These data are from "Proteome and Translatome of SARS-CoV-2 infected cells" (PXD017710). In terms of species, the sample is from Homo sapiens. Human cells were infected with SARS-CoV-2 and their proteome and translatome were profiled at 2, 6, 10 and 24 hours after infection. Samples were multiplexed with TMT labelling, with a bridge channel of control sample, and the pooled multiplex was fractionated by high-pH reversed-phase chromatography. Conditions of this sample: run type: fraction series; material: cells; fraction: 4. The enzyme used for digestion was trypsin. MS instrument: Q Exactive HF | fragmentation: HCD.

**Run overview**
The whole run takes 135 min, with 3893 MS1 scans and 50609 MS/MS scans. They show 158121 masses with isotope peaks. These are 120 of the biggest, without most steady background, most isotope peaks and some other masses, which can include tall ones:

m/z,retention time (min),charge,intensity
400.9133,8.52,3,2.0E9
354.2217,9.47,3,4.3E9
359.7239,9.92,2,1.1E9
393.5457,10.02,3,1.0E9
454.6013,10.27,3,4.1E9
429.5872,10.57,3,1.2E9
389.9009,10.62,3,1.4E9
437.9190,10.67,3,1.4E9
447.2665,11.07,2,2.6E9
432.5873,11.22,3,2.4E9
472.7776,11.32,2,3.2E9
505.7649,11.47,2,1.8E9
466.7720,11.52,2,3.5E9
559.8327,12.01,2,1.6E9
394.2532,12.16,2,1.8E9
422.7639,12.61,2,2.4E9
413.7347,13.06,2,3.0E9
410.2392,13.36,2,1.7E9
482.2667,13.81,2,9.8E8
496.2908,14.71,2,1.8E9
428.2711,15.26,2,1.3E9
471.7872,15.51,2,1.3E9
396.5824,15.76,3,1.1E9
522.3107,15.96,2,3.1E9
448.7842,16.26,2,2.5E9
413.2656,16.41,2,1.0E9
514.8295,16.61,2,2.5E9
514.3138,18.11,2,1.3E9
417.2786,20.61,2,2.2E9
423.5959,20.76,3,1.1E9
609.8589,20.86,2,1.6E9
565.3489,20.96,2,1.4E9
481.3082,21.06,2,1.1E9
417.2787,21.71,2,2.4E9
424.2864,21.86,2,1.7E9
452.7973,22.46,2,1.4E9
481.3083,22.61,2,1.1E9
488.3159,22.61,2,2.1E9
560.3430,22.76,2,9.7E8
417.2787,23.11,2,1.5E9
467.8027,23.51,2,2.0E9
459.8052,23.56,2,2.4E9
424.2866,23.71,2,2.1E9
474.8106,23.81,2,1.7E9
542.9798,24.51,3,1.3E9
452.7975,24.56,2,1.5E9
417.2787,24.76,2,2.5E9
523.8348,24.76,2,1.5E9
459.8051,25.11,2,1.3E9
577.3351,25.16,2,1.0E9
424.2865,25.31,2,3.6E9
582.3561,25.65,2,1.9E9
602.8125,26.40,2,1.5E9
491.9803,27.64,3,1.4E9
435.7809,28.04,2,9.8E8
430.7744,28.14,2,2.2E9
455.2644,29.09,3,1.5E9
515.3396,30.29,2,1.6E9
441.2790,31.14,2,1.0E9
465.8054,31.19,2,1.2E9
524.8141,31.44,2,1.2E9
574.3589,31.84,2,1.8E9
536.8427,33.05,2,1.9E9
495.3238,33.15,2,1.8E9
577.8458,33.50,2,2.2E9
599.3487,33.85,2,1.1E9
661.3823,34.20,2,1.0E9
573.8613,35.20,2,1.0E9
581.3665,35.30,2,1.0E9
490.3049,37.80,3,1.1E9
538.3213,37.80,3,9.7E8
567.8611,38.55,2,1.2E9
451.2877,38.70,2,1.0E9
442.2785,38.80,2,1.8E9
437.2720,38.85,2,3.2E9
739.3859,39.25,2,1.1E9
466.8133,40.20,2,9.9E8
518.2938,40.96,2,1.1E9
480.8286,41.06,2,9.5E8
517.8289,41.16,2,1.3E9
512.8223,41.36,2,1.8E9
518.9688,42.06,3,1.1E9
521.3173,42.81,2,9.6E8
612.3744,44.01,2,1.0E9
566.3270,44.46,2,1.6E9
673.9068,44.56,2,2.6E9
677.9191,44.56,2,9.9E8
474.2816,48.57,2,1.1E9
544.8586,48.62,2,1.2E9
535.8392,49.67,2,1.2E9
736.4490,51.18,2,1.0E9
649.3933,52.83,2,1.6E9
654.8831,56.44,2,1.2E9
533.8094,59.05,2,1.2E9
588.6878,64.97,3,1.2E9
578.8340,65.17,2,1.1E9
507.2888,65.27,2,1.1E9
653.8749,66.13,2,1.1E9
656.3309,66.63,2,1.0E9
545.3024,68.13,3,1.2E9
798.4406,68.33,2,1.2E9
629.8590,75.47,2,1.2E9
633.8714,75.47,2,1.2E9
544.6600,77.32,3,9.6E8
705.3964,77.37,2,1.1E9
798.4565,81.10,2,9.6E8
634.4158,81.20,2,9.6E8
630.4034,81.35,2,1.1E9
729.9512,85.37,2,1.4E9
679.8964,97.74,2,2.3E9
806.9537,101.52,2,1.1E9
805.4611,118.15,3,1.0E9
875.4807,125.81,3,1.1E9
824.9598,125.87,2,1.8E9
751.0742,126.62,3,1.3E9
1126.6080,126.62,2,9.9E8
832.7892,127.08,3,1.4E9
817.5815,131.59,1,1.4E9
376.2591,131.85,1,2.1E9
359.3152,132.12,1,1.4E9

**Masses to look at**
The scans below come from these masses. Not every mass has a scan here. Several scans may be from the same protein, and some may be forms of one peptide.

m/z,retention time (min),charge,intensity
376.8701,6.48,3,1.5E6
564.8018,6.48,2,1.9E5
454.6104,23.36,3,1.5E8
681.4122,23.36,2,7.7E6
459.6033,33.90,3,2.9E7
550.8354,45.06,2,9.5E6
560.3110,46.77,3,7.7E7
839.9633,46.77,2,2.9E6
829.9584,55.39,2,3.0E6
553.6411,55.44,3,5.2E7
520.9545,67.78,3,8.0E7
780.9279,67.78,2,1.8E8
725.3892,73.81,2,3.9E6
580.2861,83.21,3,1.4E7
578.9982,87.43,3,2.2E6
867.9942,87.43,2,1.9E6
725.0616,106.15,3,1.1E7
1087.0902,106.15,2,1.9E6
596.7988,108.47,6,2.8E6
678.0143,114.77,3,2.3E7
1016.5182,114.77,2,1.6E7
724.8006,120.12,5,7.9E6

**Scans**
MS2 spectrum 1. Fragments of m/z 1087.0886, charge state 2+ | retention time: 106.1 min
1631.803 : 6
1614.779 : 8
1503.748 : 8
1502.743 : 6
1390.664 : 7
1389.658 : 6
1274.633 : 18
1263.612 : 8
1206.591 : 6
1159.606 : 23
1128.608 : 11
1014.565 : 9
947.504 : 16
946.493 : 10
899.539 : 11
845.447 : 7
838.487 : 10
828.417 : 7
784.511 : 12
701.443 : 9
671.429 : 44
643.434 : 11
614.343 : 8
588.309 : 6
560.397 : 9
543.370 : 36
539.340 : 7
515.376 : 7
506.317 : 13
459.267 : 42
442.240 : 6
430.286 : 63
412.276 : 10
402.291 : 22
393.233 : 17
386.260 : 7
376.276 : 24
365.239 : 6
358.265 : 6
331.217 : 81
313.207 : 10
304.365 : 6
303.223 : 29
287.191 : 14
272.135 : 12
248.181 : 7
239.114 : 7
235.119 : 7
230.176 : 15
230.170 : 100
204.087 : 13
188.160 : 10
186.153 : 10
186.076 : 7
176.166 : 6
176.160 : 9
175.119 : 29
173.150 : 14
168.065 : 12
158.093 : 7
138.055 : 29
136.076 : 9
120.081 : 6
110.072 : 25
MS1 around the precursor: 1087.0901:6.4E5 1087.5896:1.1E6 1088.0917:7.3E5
Ion assignments: 175.119: y1 +R, 459.267: y4 +GIN, 588.309: y5 +E, 845.447: y8 +SAV, 946.493: y9 +T, 1159.606: y11 +NV, 1274.633: y12 +D, 1389.658: y13 +D, 1502.743: y14 +I, 331.217: b1 +[TMT6plex]-T, 430.286: b2 +V, 543.370: b3 +L, 671.429: b4 +Q, 784.511: b5 +I, 899.539: b6 +D, 1014.565: b7 +D, 1128.608: b8 +N, 158.093: y1-NH3, 272.135: y2-NH3, 442.240: y4-NH3, 828.417: y8-NH3, 412.276: b2-H2O, 303.223: a1, 402.291: a2, 515.376: a3, 643.434: a4, 230.170: intact tag, 1390.664: y13 13C, 1503.748: y14 13C
ID: [TMT6plex]-TVLQIDDNVTSAVEGINR
Assignment confidence: 99%

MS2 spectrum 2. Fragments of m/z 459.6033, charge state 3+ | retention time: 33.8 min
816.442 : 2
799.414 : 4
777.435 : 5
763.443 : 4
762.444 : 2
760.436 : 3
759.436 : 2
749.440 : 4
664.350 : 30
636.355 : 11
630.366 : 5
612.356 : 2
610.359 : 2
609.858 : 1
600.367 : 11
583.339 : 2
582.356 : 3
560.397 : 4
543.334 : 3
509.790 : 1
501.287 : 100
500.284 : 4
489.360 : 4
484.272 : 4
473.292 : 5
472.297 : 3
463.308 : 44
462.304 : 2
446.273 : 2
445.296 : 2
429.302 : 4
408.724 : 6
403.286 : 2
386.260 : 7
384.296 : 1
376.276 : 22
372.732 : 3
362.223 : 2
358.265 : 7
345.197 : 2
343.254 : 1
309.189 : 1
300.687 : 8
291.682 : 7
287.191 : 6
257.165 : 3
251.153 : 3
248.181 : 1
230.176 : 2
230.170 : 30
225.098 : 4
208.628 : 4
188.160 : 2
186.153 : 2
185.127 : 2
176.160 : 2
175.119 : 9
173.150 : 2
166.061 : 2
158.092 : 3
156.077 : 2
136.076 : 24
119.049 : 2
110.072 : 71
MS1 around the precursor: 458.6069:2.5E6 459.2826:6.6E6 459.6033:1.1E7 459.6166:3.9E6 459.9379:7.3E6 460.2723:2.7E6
Ion assignments: 376.276: y1 +K[TMT6plex], 463.308: y2 +S, 600.367: y3 +H, 300.687: y3^2, 287.191: b1 +[TMT6plex]-G, 386.260: b2 +V, 501.287: b3 +D, 664.350: b4 +Y, 777.435: b5 +I, 445.296: y2-H2O, 582.356: y3-H2O, 583.339: y3-NH3, 291.682: y3-H2O^2, 358.265: a2, 473.292: a3, 636.355: a4, 749.440: a5, 225.098: internal-HS, 251.153: internal-IH, 110.072: H immonium, 136.076: Y immonium, 230.170: intact tag
ID: [TMT6plex]-GVDYIHSK[TMT6plex]
Assignment confidence: 99%

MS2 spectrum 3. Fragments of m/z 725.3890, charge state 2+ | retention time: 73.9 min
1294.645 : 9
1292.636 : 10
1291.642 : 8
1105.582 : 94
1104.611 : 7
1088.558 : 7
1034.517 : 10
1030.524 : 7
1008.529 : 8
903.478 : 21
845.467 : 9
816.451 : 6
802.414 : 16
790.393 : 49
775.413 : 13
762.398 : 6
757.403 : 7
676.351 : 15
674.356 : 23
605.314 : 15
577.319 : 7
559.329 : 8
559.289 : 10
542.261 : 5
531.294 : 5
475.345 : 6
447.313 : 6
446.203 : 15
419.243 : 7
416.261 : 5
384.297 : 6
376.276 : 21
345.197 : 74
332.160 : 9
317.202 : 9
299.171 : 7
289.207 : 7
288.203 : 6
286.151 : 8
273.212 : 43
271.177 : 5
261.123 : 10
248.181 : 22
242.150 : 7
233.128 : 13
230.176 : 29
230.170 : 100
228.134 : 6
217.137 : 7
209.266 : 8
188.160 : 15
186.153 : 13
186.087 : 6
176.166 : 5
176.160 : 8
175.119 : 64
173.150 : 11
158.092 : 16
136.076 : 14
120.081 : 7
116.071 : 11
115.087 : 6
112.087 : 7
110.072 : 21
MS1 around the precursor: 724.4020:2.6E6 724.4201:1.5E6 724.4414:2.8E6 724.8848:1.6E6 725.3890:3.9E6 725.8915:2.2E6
Ion assignments: 175.119: y1 +R, 416.261: y3 +LQ, 845.467: y7, 1008.529: y8 +Y, 1105.582: y9 +P, 345.197: b1 +[TMT6plex]-D, 605.314: b3 +PY, 676.351: b4 +A, 790.393: b5 +N, 903.478: b6 +L, 1034.517: b7 +M, 158.092: y1-NH3, 286.151: y2-NH3, 757.403: y6-NH3, 1088.558: y9-NH3, 317.202: a1, 577.319: a3, 762.398: a5, 186.087: internal-AN, 228.134: internal-NL, 233.128: internal-PY-CO, 242.150: internal-LQ, 261.123: internal-PY, 299.171: internal-ANL, 332.160: internal-PYA, 446.203: internal-PYAN, 559.289: internal-PYANL, 112.087: R-NH3 immonium, 136.076: Y immonium, 230.170: intact tag
ID: [TMT6plex]-DPYANLMLQR
Assignment confidence: 99%

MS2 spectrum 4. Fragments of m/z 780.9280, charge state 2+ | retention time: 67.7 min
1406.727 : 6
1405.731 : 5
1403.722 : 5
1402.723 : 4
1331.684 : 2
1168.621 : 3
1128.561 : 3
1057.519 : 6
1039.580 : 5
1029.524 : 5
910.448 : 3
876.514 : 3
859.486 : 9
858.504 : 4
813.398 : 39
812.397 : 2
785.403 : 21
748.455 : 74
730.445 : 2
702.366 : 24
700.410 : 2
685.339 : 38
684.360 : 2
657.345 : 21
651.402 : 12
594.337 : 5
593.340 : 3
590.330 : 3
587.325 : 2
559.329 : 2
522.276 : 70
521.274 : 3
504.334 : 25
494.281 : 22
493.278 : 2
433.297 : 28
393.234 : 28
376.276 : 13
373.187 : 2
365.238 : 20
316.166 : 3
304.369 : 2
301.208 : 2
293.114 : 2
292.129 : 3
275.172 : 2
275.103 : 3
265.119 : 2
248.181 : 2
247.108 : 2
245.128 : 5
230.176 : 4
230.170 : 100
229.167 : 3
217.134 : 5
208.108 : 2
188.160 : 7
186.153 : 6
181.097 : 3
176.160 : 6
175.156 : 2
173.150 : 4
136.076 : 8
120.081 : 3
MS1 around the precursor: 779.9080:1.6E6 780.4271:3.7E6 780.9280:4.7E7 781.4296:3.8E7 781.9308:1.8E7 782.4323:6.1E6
Ion assignments: 376.276: y1 +K[TMT6plex], 433.297: y2 +G, 504.334: y3 +A, 651.402: y4 +F, 748.455: y5 +P, 876.514: y6 +Q, 1039.580: y7 +Y, 1168.621: y8 +E, 393.234: b1 +[TMT6plex]-Y, 522.276: b2 +E, 685.339: b3 +Y, 813.398: b4 +Q, 910.448: b5 +P, 1057.519: b6 +F, 1128.561: b7 +A, 859.486: y6-NH3, 365.238: a1, 494.281: a2, 657.345: a3, 785.403: a4, 1029.524: a6, 217.134: internal-PF-CO, 245.128: internal-PF, 265.119: internal-EY-CO, 275.103: internal-EY-H2O, 292.129: internal-YQ, 293.114: internal-EY, 316.166: internal-PFA, 373.187: internal-QPF, 120.081: F immonium, 136.076: Y immonium, 230.170: intact tag
ID: [TMT6plex]-YEYQPFAGK[TMT6plex]
Assignment confidence: 99%

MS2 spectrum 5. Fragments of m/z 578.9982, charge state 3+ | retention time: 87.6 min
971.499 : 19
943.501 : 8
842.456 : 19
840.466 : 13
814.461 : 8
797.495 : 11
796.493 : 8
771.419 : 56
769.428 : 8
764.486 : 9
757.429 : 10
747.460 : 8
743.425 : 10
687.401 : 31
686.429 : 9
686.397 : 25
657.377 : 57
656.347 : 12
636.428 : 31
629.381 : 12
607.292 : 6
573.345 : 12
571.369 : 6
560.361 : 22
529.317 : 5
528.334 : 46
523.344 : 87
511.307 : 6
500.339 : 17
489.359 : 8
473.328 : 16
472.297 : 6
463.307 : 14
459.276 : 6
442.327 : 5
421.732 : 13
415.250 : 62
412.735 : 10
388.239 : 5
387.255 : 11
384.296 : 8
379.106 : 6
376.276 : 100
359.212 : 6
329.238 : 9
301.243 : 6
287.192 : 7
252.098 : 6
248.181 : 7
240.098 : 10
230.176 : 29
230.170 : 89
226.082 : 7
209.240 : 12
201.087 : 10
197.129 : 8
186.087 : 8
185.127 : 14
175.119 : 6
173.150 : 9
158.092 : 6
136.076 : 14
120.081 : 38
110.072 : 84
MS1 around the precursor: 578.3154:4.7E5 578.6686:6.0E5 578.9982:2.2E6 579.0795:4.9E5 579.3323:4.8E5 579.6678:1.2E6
Ion assignments: 376.276: y1 +K[TMT6plex], 523.344: y2 +F, 636.428: y3 +L, 764.486: y4 +Q, 287.192: b1 +[TMT6plex]-G, 415.250: b2 +Q, 528.334: b3 +L, 657.377: b4 +E, 771.419: b5 +N, 842.456: b6 +A, 971.499: b7 +E, 747.460: y4-NH3, 511.307: b3-NH3, 387.255: a2, 500.339: a3, 629.381: a4, 743.425: a5, 814.461: a6, 943.501: a7, 158.092: internal-NA-CO, 186.087: internal-NA, 201.087: internal-AE, 120.081: F immonium, 230.170: intact tag
ID: [TMT6plex]-GQLENAEQLFK[TMT6plex]
Assignment confidence: 99%

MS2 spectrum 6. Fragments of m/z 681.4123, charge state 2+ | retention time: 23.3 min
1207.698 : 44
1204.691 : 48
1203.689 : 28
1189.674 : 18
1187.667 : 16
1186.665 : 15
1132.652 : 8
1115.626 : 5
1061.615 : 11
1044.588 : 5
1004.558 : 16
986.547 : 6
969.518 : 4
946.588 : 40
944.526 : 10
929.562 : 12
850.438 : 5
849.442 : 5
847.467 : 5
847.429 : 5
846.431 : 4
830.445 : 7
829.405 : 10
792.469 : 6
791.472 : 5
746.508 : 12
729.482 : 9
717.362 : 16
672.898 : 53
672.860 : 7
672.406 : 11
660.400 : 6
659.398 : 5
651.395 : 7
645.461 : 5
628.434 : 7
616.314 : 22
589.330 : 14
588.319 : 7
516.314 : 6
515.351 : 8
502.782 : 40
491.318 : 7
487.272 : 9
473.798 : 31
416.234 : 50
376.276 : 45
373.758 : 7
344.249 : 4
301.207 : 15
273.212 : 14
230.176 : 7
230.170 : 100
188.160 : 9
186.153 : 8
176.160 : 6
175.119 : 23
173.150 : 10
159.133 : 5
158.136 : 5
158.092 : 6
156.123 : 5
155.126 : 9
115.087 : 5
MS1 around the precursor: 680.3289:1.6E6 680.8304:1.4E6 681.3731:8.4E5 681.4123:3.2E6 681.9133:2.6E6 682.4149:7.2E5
Ion assignments: 376.276: y1 +K[TMT6plex], 645.461: y3 +LR, 746.508: y4 +T, 373.758: y4^2, 946.588: y6 +AE, 473.798: y6^2, 1061.615: y7 +D, 301.207: b1 +[TMT6plex]-A, 416.234: b2 +D, 487.272: b3 +A, 616.314: b4 +E, 717.362: b5 +T, 830.445: b6 +L, 986.547: b7 +R, 515.351: y2-NH3, 628.434: y3-NH3, 729.482: y4-NH3, 929.562: y6-NH3, 1044.588: y7-NH3, 969.518: b7-NH3, 273.212: a1, 588.319: a4, 672.406: precursor-H2O^2, 672.898: precursor-NH3^2, 230.170: intact tag
ID: [TMT6plex]-ADAETLRK[TMT6plex]
Assignment confidence: 99%

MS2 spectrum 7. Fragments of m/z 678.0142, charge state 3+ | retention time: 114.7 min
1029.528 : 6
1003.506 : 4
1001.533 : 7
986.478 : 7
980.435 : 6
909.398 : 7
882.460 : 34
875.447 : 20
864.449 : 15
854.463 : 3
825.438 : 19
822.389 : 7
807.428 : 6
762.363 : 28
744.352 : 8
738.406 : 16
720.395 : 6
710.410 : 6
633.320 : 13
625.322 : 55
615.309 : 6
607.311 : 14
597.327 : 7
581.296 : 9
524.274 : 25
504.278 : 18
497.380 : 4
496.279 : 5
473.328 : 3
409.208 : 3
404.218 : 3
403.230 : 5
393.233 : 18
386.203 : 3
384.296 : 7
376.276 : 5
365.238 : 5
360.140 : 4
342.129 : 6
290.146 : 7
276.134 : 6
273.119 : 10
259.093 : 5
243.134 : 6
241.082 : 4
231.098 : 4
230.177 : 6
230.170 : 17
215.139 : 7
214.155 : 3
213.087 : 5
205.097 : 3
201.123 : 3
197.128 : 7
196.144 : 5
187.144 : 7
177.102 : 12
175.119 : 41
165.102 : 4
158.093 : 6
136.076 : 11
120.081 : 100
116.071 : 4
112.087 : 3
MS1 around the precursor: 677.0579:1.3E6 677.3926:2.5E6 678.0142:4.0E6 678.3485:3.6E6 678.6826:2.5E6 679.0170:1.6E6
Ion assignments: 175.119: y1 +R, 290.146: y2 +D, 403.230: y3 +I, 504.278: y4 +T, 633.320: y5 +E, 762.363: y6 +E, 875.447: y7 +I, 1003.506: y8 +Q, 393.233: b1 +[TMT6plex]-Y, 524.274: b2 +M, 625.322: b3 +T, 738.406: b4 +I, 825.438: b5 +S, 882.460: b6 +G, 1029.528: b7 +F, 158.093: y1-NH3, 273.119: y2-NH3, 386.203: y3-NH3, 615.309: y5-H2O, 744.352: y6-H2O, 986.478: y8-NH3, 607.311: b3-H2O, 720.395: b4-H2O, 807.428: b5-H2O, 864.449: b6-H2O, 365.238: a1, 496.279: a2, 597.327: a3, 710.410: a4, 854.463: a6, 1001.533: a7, 177.102: internal-GF-CO, 187.144: internal-TI-CO, 197.128: internal-TI-H2O, 201.123: internal-IS, 205.097: internal-GF, 213.087: internal-ET-H2O, 215.139: internal-TI, 231.098: internal-ET, 241.082: internal-EE-H2O, 243.134: internal-IE, 259.093: internal-EE, 276.134: internal-FQ, 342.129: internal-EET-H2O, 360.140: internal-EET, 112.087: R-NH3 immonium, 120.081: F immonium, 136.076: Y immonium, 230.170: intact tag
ID: [TMT6plex]-YMTISGFQIEETIDR
Assignment confidence: 99%

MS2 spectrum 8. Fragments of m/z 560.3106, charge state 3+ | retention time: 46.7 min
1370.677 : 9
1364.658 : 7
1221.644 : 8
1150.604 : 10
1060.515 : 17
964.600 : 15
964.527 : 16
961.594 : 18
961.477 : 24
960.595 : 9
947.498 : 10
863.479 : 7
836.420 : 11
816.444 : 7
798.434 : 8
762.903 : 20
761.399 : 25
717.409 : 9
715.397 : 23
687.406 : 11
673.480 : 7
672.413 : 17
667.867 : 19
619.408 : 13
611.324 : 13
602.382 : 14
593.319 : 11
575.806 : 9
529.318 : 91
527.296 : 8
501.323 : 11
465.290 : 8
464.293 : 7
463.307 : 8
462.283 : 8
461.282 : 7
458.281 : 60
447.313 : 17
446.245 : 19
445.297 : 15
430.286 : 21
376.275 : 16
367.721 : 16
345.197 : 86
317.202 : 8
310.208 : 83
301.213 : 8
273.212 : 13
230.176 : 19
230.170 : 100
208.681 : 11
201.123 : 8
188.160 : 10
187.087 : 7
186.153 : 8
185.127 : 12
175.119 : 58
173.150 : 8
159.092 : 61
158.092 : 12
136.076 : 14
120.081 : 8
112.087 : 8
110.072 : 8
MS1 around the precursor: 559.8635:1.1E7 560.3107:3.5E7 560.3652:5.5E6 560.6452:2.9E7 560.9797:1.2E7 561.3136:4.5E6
Ion assignments: 175.119: y1 +R, 619.408: y3 +SK[TMT6plex], 310.208: y3^2, 367.721: y4^2 +D, 863.479: y5 +E, 964.527: y6 +T, 1150.604: y7 +W, 575.806: y7^2, 1221.644: y8 +A, 611.324: y8^2, 667.867: y9^2 +I, 345.197: b1 +[TMT6plex]-D, 458.281: b2 +I, 529.318: b3 +A, 715.397: b4 +W, 816.444: b5 +T, 1060.515: b7 +ED, 158.092: y1-NH3, 602.382: y3-NH3, 717.409: y4-NH3, 947.498: y6-NH3, 798.434: b5-H2O, 317.202: a1, 430.286: a2, 501.323: a3, 687.406: a4, 185.127: internal-IA, 445.297: internal-SK[TMT6plex], 112.087: R-NH3 immonium, 159.092: W immonium, 230.170: intact tag
ID: [TMT6plex]-DIAWTEDSK[TMT6plex]R
Assignment confidence: 99%

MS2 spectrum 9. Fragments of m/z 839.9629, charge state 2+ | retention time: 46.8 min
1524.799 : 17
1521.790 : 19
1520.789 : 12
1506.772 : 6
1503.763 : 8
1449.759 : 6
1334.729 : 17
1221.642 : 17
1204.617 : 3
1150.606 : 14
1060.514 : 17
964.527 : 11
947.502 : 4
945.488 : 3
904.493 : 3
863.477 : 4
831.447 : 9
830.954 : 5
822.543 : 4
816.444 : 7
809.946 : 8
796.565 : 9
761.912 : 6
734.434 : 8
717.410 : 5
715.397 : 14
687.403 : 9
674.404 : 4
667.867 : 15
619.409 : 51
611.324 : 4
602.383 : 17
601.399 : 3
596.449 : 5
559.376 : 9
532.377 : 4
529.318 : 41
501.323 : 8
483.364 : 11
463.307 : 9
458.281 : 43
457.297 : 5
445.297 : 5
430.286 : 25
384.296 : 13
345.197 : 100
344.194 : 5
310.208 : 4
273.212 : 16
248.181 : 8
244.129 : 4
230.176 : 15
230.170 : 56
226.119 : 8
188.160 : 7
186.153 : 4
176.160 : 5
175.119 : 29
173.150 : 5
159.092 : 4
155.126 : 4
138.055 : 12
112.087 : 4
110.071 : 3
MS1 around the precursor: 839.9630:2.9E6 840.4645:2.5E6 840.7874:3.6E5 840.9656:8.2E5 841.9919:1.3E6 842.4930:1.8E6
The same neutral mass as scan 8, at another charge and at about the same time. The peaks in common include scan 8's y1, y3, y5, y6, y7, y8, y8^2 and y9^2.
Ion assignments: 175.119: y1 +R, 532.377: y2 +K[TMT6plex], 619.409: y3 +S, 734.434: y4 +D, 863.477: y5 +E, 964.527: y6 +T, 1150.606: y7 +W, 1221.642: y8 +A, 611.324: y8^2, 1334.729: y9 +I, 667.867: y9^2, 345.197: b1 +[TMT6plex]-D, 458.281: b2 +I, 529.318: b3 +A, 715.397: b4 +W, 816.444: b5 +T, 945.488: b6 +E, 1060.514: b7 +D, 601.399: y3-H2O, 602.383: y3-NH3, 717.410: y4-NH3, 947.502: y6-NH3, 1204.617: y8-NH3, 430.286: a2, 501.323: a3, 687.403: a4, 830.954: precursor-H2O^2, 831.447: precursor-NH3^2, 445.297: internal-SK[TMT6plex], 112.087: R-NH3 immonium, 159.092: W immonium, 230.170: intact tag
ID: [TMT6plex]-DIAWTEDSK[TMT6plex]R
Assignment confidence: 99%

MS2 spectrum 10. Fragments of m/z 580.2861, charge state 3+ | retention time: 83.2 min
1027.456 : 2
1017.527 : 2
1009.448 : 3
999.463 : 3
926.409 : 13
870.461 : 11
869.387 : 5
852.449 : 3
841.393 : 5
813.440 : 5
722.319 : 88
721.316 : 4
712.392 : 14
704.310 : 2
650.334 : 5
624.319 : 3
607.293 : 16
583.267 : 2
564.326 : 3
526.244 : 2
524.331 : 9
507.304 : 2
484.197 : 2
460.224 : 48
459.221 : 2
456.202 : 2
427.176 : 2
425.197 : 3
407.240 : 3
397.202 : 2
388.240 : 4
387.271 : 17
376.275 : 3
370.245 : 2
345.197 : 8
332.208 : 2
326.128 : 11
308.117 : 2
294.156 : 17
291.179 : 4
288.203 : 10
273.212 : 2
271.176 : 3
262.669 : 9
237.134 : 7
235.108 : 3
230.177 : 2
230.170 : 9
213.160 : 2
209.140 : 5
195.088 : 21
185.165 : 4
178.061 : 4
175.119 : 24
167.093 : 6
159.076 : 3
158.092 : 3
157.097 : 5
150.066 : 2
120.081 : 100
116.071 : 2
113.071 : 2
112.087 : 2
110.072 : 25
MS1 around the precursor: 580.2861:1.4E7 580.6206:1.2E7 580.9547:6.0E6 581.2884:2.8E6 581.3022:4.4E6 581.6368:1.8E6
Ion assignments: 175.119: y1 +R, 288.203: y2 +I, 387.271: y3 +V, 524.331: y4 +H, 262.669: y4^2, 291.179: y5^2 +G, 712.392: y6 +M, 813.440: y7 +T, 870.461: y8 +G, 1017.527: y9 +F, 345.197: b1 +[TMT6plex]-D, 460.224: b2 +D, 607.293: b3 +F, 722.319: b4 +D, 869.387: b5 +F, 926.409: b6 +G, 1027.456: b7 +T, 158.092: y1-NH3, 271.176: y2-NH3, 370.245: y3-NH3, 507.304: y4-NH3, 564.326: y5-NH3, 852.449: y8-H2O, 704.310: b4-H2O, 1009.448: b7-H2O, 841.393: a5, 999.463: a7, 159.076: internal-GT, 167.093: internal-GH-CO, 185.165: internal-VI-CO, 195.088: internal-GH, 209.140: internal-HV-CO, 213.160: internal-VI, 237.134: internal-HV, 294.156: internal-GHV, 326.128: internal-MGH, 407.240: internal-GHVI, 425.197: internal-MGHV, 427.176: internal-TMGH, 110.072: H immonium, 112.087: R-NH3 immonium, 120.081: F immonium, 230.170: intact tag
ID: [TMT6plex]-DDFDFGTMGHVIR
Assignment confidence: 99%

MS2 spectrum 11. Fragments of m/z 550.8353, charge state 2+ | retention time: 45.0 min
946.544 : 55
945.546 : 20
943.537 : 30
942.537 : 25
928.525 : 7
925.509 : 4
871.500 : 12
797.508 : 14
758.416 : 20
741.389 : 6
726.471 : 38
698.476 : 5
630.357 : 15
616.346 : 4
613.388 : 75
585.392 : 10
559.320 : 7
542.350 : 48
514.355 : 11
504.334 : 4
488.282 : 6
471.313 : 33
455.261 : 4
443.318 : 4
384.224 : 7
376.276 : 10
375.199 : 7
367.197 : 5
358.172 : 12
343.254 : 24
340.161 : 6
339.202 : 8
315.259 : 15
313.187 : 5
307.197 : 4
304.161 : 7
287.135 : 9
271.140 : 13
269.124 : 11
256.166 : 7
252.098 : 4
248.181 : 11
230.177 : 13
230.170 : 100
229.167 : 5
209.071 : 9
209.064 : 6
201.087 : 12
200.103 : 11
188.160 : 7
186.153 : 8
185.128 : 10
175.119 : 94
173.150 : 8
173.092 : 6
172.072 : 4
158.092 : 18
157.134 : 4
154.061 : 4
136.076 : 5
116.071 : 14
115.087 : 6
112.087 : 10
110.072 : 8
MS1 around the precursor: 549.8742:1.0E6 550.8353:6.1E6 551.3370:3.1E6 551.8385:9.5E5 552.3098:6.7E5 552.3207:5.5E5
Ion assignments: 175.119: y1 +R, 304.161: y2 +E, 375.199: y3 +A, 488.282: y4 +L, 559.320: y5 +A, 630.357: y6 +A, 758.416: y7 +Q, 343.254: b1 +[TMT6plex]-L, 471.313: b2 +Q, 542.350: b3 +A, 613.388: b4 +A, 726.471: b5 +L, 797.508: b6 +A, 158.092: y1-NH3, 287.135: y2-NH3, 358.172: y3-NH3, 741.389: y7-NH3, 315.259: a1, 443.318: a2, 514.355: a3, 585.392: a4, 698.476: a5, 157.134: internal-AL-CO, 173.092: internal-AE-CO, 185.128: internal-AL, 200.103: internal-QA, 201.087: internal-AE, 256.166: internal-AAL, 271.140: internal-QAA, 384.224: internal-QAAL, 112.087: R-NH3 immonium, 230.170: intact tag
ID: [TMT6plex]-LQAALAER
Assignment confidence: 99%

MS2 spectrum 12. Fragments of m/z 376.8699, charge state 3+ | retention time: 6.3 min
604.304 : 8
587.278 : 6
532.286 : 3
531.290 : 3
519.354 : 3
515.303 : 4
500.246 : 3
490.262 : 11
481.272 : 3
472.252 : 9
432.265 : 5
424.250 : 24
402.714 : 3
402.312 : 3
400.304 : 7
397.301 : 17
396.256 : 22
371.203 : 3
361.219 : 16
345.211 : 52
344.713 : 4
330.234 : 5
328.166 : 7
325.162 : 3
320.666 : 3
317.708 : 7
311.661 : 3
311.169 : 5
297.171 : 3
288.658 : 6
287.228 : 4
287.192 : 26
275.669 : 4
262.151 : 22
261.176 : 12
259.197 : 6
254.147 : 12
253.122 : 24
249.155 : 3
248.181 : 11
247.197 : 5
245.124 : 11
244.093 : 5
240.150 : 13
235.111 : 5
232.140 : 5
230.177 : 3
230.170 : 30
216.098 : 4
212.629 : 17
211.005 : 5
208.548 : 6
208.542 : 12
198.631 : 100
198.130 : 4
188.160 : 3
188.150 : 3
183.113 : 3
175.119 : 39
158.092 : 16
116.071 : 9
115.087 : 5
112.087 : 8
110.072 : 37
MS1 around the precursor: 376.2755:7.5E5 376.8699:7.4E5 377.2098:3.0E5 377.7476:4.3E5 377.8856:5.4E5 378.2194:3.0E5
Ion assignments: 175.119: y1 +R, 262.151: y2 +S, 361.219: y3 +V, 490.262: y4 +Q[Deamidated], 604.304: y5 +N, 287.192: b1 +[TMT6plex]-G, 424.250: b2 +H, 212.629: b2^2, 158.092: y1-NH3, 245.124: y2-NH3, 472.252: y4-H2O, 587.278: y5-NH3, 254.147: b3-H2O^2, 311.169: b4-H2O^2, 311.661: b4-NH3^2, 259.197: a1, 396.256: a2, 216.098: internal-TN, 244.093: internal-NQ[Deamidated], 110.072: H immonium, 112.087: R-NH3 immonium, 230.170: intact tag
ID: [TMT6plex]-GHTNQ[Deamidated]VSR
Assignment confidence: 85%
Competing matches: [TMT6plex]-GHTN[Deamidated]QVSR, 15%

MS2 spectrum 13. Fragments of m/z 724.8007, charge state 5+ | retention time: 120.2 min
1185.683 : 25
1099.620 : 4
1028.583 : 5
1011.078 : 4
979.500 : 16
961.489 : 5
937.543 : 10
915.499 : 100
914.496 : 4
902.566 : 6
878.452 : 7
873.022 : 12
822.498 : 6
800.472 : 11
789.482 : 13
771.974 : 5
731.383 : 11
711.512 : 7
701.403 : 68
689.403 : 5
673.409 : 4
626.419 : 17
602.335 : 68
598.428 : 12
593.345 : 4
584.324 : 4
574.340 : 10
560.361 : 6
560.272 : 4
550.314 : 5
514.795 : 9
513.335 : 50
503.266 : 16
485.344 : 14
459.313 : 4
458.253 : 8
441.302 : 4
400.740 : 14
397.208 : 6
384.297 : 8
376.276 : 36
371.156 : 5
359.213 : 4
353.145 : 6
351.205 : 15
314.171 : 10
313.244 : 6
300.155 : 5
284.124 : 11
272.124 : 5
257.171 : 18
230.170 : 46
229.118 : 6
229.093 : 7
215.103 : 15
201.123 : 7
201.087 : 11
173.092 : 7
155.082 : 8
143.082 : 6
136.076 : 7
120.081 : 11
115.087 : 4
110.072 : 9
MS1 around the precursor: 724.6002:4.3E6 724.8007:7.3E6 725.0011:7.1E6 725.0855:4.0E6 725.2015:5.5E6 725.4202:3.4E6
Ion assignments: 376.276: y1 +K[TMT6plex], 513.335: y2 +H, 257.171: y2^2, 626.419: y3 +I, 789.482: y4 +Y, 902.566: y5 +L, 1185.683: y8 +PGE, 593.345: y8^2, 771.974: y9^2 +K[TMT6plex], 822.498: y10^2 +T, 873.022: y11^2 +T, 937.543: y12^2 +E, 1011.078: y13^2 +F, 359.213: b1 +[TMT6plex]-E, 503.266: b3 +GS, 602.335: b4 +V, 701.403: b5 +V, 800.472: b6 +V, 915.499: b7 +D, 1028.583: b8 +L, 1099.620: b9 +A, 584.324: b4-H2O, 574.340: a4, 673.409: a5, 115.087: internal-AA-CO, 143.082: internal-AA, 155.082: internal-PG, 173.092: internal-AE-CO, 201.087: internal-AE, 201.123: internal-DL-CO, 215.103: internal-VD, 229.093: internal-GGN, 229.118: internal-DL, 272.124: internal-AAE, 284.124: internal-PGE, 300.155: internal-DLA, 314.171: internal-VVD, 397.208: internal-PGEL, 441.302: internal-TK[TMT6plex]-H2O, 459.313: internal-TK[TMT6plex], 560.272: internal-PGELY, 560.361: internal-TTK[TMT6plex], 689.403: internal-ETTK[TMT6plex], 110.072: H immonium, 120.081: F immonium, 136.076: Y immonium, 230.170: intact tag
ID: [TMT6plex]-EGSVVVDLAAEAGGNFETTK[TMT6plex]PGELYIHK[TMT6plex] at M+1
Assignment confidence: 98%

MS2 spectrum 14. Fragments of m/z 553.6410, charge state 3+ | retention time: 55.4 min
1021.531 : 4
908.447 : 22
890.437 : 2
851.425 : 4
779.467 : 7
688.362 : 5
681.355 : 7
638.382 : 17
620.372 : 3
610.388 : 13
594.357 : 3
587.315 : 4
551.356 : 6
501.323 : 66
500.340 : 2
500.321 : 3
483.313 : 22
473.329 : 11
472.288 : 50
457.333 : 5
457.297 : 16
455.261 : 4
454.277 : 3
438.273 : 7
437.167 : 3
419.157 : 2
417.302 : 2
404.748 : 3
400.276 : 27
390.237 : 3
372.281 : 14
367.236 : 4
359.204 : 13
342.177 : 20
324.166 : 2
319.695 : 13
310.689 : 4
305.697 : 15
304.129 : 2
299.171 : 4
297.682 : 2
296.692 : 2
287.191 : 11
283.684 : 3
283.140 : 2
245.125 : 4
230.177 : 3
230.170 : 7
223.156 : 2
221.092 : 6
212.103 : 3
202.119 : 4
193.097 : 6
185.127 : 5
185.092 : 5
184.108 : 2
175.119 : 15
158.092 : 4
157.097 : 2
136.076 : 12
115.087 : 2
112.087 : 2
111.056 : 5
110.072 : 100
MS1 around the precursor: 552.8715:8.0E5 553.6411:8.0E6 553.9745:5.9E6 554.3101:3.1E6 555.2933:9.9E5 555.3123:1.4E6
Ion assignments: 175.119: y1 +R, 359.204: y3 +PS, 472.288: y4 +L, 587.315: y5 +D, 688.362: y6 +T, 851.425: y7 +Y, 908.447: y8 +G, 1021.531: y9 +I, 287.191: b1 +[TMT6plex]-G, 400.276: b2 +I, 501.323: b3 +T, 638.382: b4 +H, 319.695: b4^2, 404.748: b6^2 +IG, 158.092: y1-NH3, 245.125: y2-NH3, 342.177: y3-NH3, 454.277: y4-H2O, 455.261: y4-NH3, 890.437: y8-H2O, 483.313: b3-H2O, 620.372: b4-H2O, 310.689: b4-H2O^2, 372.281: a2, 473.329: a3, 610.388: a4, 157.097: internal-PS-CO, 185.092: internal-PS, 193.097: internal-GY-CO, 221.092: internal-GY, 437.167: internal-GYTD, 110.072: H immonium, 112.087: R-NH3 immonium, 136.076: Y immonium, 230.170: intact tag
ID: [TMT6plex]-GITHIGYTDLPSR
Assignment confidence: 99%

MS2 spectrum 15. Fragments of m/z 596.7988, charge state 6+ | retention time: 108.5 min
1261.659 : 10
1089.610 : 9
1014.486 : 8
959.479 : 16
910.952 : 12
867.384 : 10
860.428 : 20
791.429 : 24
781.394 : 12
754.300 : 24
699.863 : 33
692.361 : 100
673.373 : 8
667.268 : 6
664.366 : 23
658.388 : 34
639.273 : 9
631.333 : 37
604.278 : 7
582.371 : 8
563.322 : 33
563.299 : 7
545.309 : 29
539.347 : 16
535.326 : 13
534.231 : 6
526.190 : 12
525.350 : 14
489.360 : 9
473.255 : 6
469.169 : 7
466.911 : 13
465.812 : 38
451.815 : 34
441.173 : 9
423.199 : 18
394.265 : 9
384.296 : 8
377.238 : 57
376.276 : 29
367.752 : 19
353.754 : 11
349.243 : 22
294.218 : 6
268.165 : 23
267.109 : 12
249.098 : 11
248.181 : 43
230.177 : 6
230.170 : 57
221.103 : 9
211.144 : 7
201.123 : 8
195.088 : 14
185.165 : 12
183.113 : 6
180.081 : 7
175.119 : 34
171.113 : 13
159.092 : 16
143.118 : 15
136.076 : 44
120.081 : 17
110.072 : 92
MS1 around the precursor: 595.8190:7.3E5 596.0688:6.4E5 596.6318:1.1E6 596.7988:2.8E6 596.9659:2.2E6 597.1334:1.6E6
Ion assignments: no assignments
ID: no reliable match

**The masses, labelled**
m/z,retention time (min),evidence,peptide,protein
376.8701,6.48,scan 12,[TMT6plex]-GHTNQ[Deamidated]VSR (site uncertain),WDR1
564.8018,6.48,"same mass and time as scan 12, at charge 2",[TMT6plex]-GHTNQ[Deamidated]VSR (site uncertain),WDR1
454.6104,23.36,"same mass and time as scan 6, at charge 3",[TMT6plex]-ADAETLRK[TMT6plex],ANXA5
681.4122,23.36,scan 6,[TMT6plex]-ADAETLRK[TMT6plex],ANXA5
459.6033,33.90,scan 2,[TMT6plex]-GVDYIHSK[TMT6plex],EIF2AK2
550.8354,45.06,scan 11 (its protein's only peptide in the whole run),[TMT6plex]-LQAALAER,TBCC (rests on one peptide)
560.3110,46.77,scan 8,[TMT6plex]-DIAWTEDSK[TMT6plex]R,WDR1
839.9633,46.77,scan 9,[TMT6plex]-DIAWTEDSK[TMT6plex]R,WDR1
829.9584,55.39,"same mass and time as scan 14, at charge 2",[TMT6plex]-GITHIGYTDLPSR,NNT
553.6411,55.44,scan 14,[TMT6plex]-GITHIGYTDLPSR,NNT
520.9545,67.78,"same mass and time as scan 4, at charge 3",[TMT6plex]-YEYQPFAGK[TMT6plex],WDR1
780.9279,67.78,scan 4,[TMT6plex]-YEYQPFAGK[TMT6plex],WDR1
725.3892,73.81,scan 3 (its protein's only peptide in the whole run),[TMT6plex]-DPYANLMLQR,PATL1 (rests on one peptide)
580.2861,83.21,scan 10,[TMT6plex]-DDFDFGTMGHVIR,NNT
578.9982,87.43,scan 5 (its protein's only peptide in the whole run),[TMT6plex]-GQLENAEQLFK[TMT6plex],TTC19 (rests on one peptide)
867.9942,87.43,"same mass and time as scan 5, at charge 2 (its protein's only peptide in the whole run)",[TMT6plex]-GQLENAEQLFK[TMT6plex],TTC19 (rests on one peptide)
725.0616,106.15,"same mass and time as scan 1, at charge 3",[TMT6plex]-TVLQIDDNVTSAVEGINR,TOMM34
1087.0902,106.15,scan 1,[TMT6plex]-TVLQIDDNVTSAVEGINR,TOMM34
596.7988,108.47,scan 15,unlabelled,-
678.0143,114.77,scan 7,[TMT6plex]-YMTISGFQIEETIDR,ANXA5
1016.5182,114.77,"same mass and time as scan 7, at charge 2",[TMT6plex]-YMTISGFQIEETIDR,ANXA5
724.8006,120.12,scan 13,[TMT6plex]-EGSVVVDLAAEAGGNFETTK[TMT6plex]PGELYIHK[TMT6plex] at M+1,NNT

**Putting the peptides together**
- Scans 4, 8, 9 and 12: 3 peptides of WD repeat-containing protein 1 (WDR1, O75083). These scans cover residues 96-104, 107-116 and 363-370 of its 606 residues.
- Scans 6 and 7: 2 peptides of Annexin A5 (ANXA5, P08758). These scans cover residues 19-26 and 213-227 of its 320 residues.
- Scans 10, 13 and 14: 3 peptides of NAD(P) transhydrogenase, mitochondrial (NNT, Q13423). These scans cover residues 339-379 and 412-424 of its 1086 residues.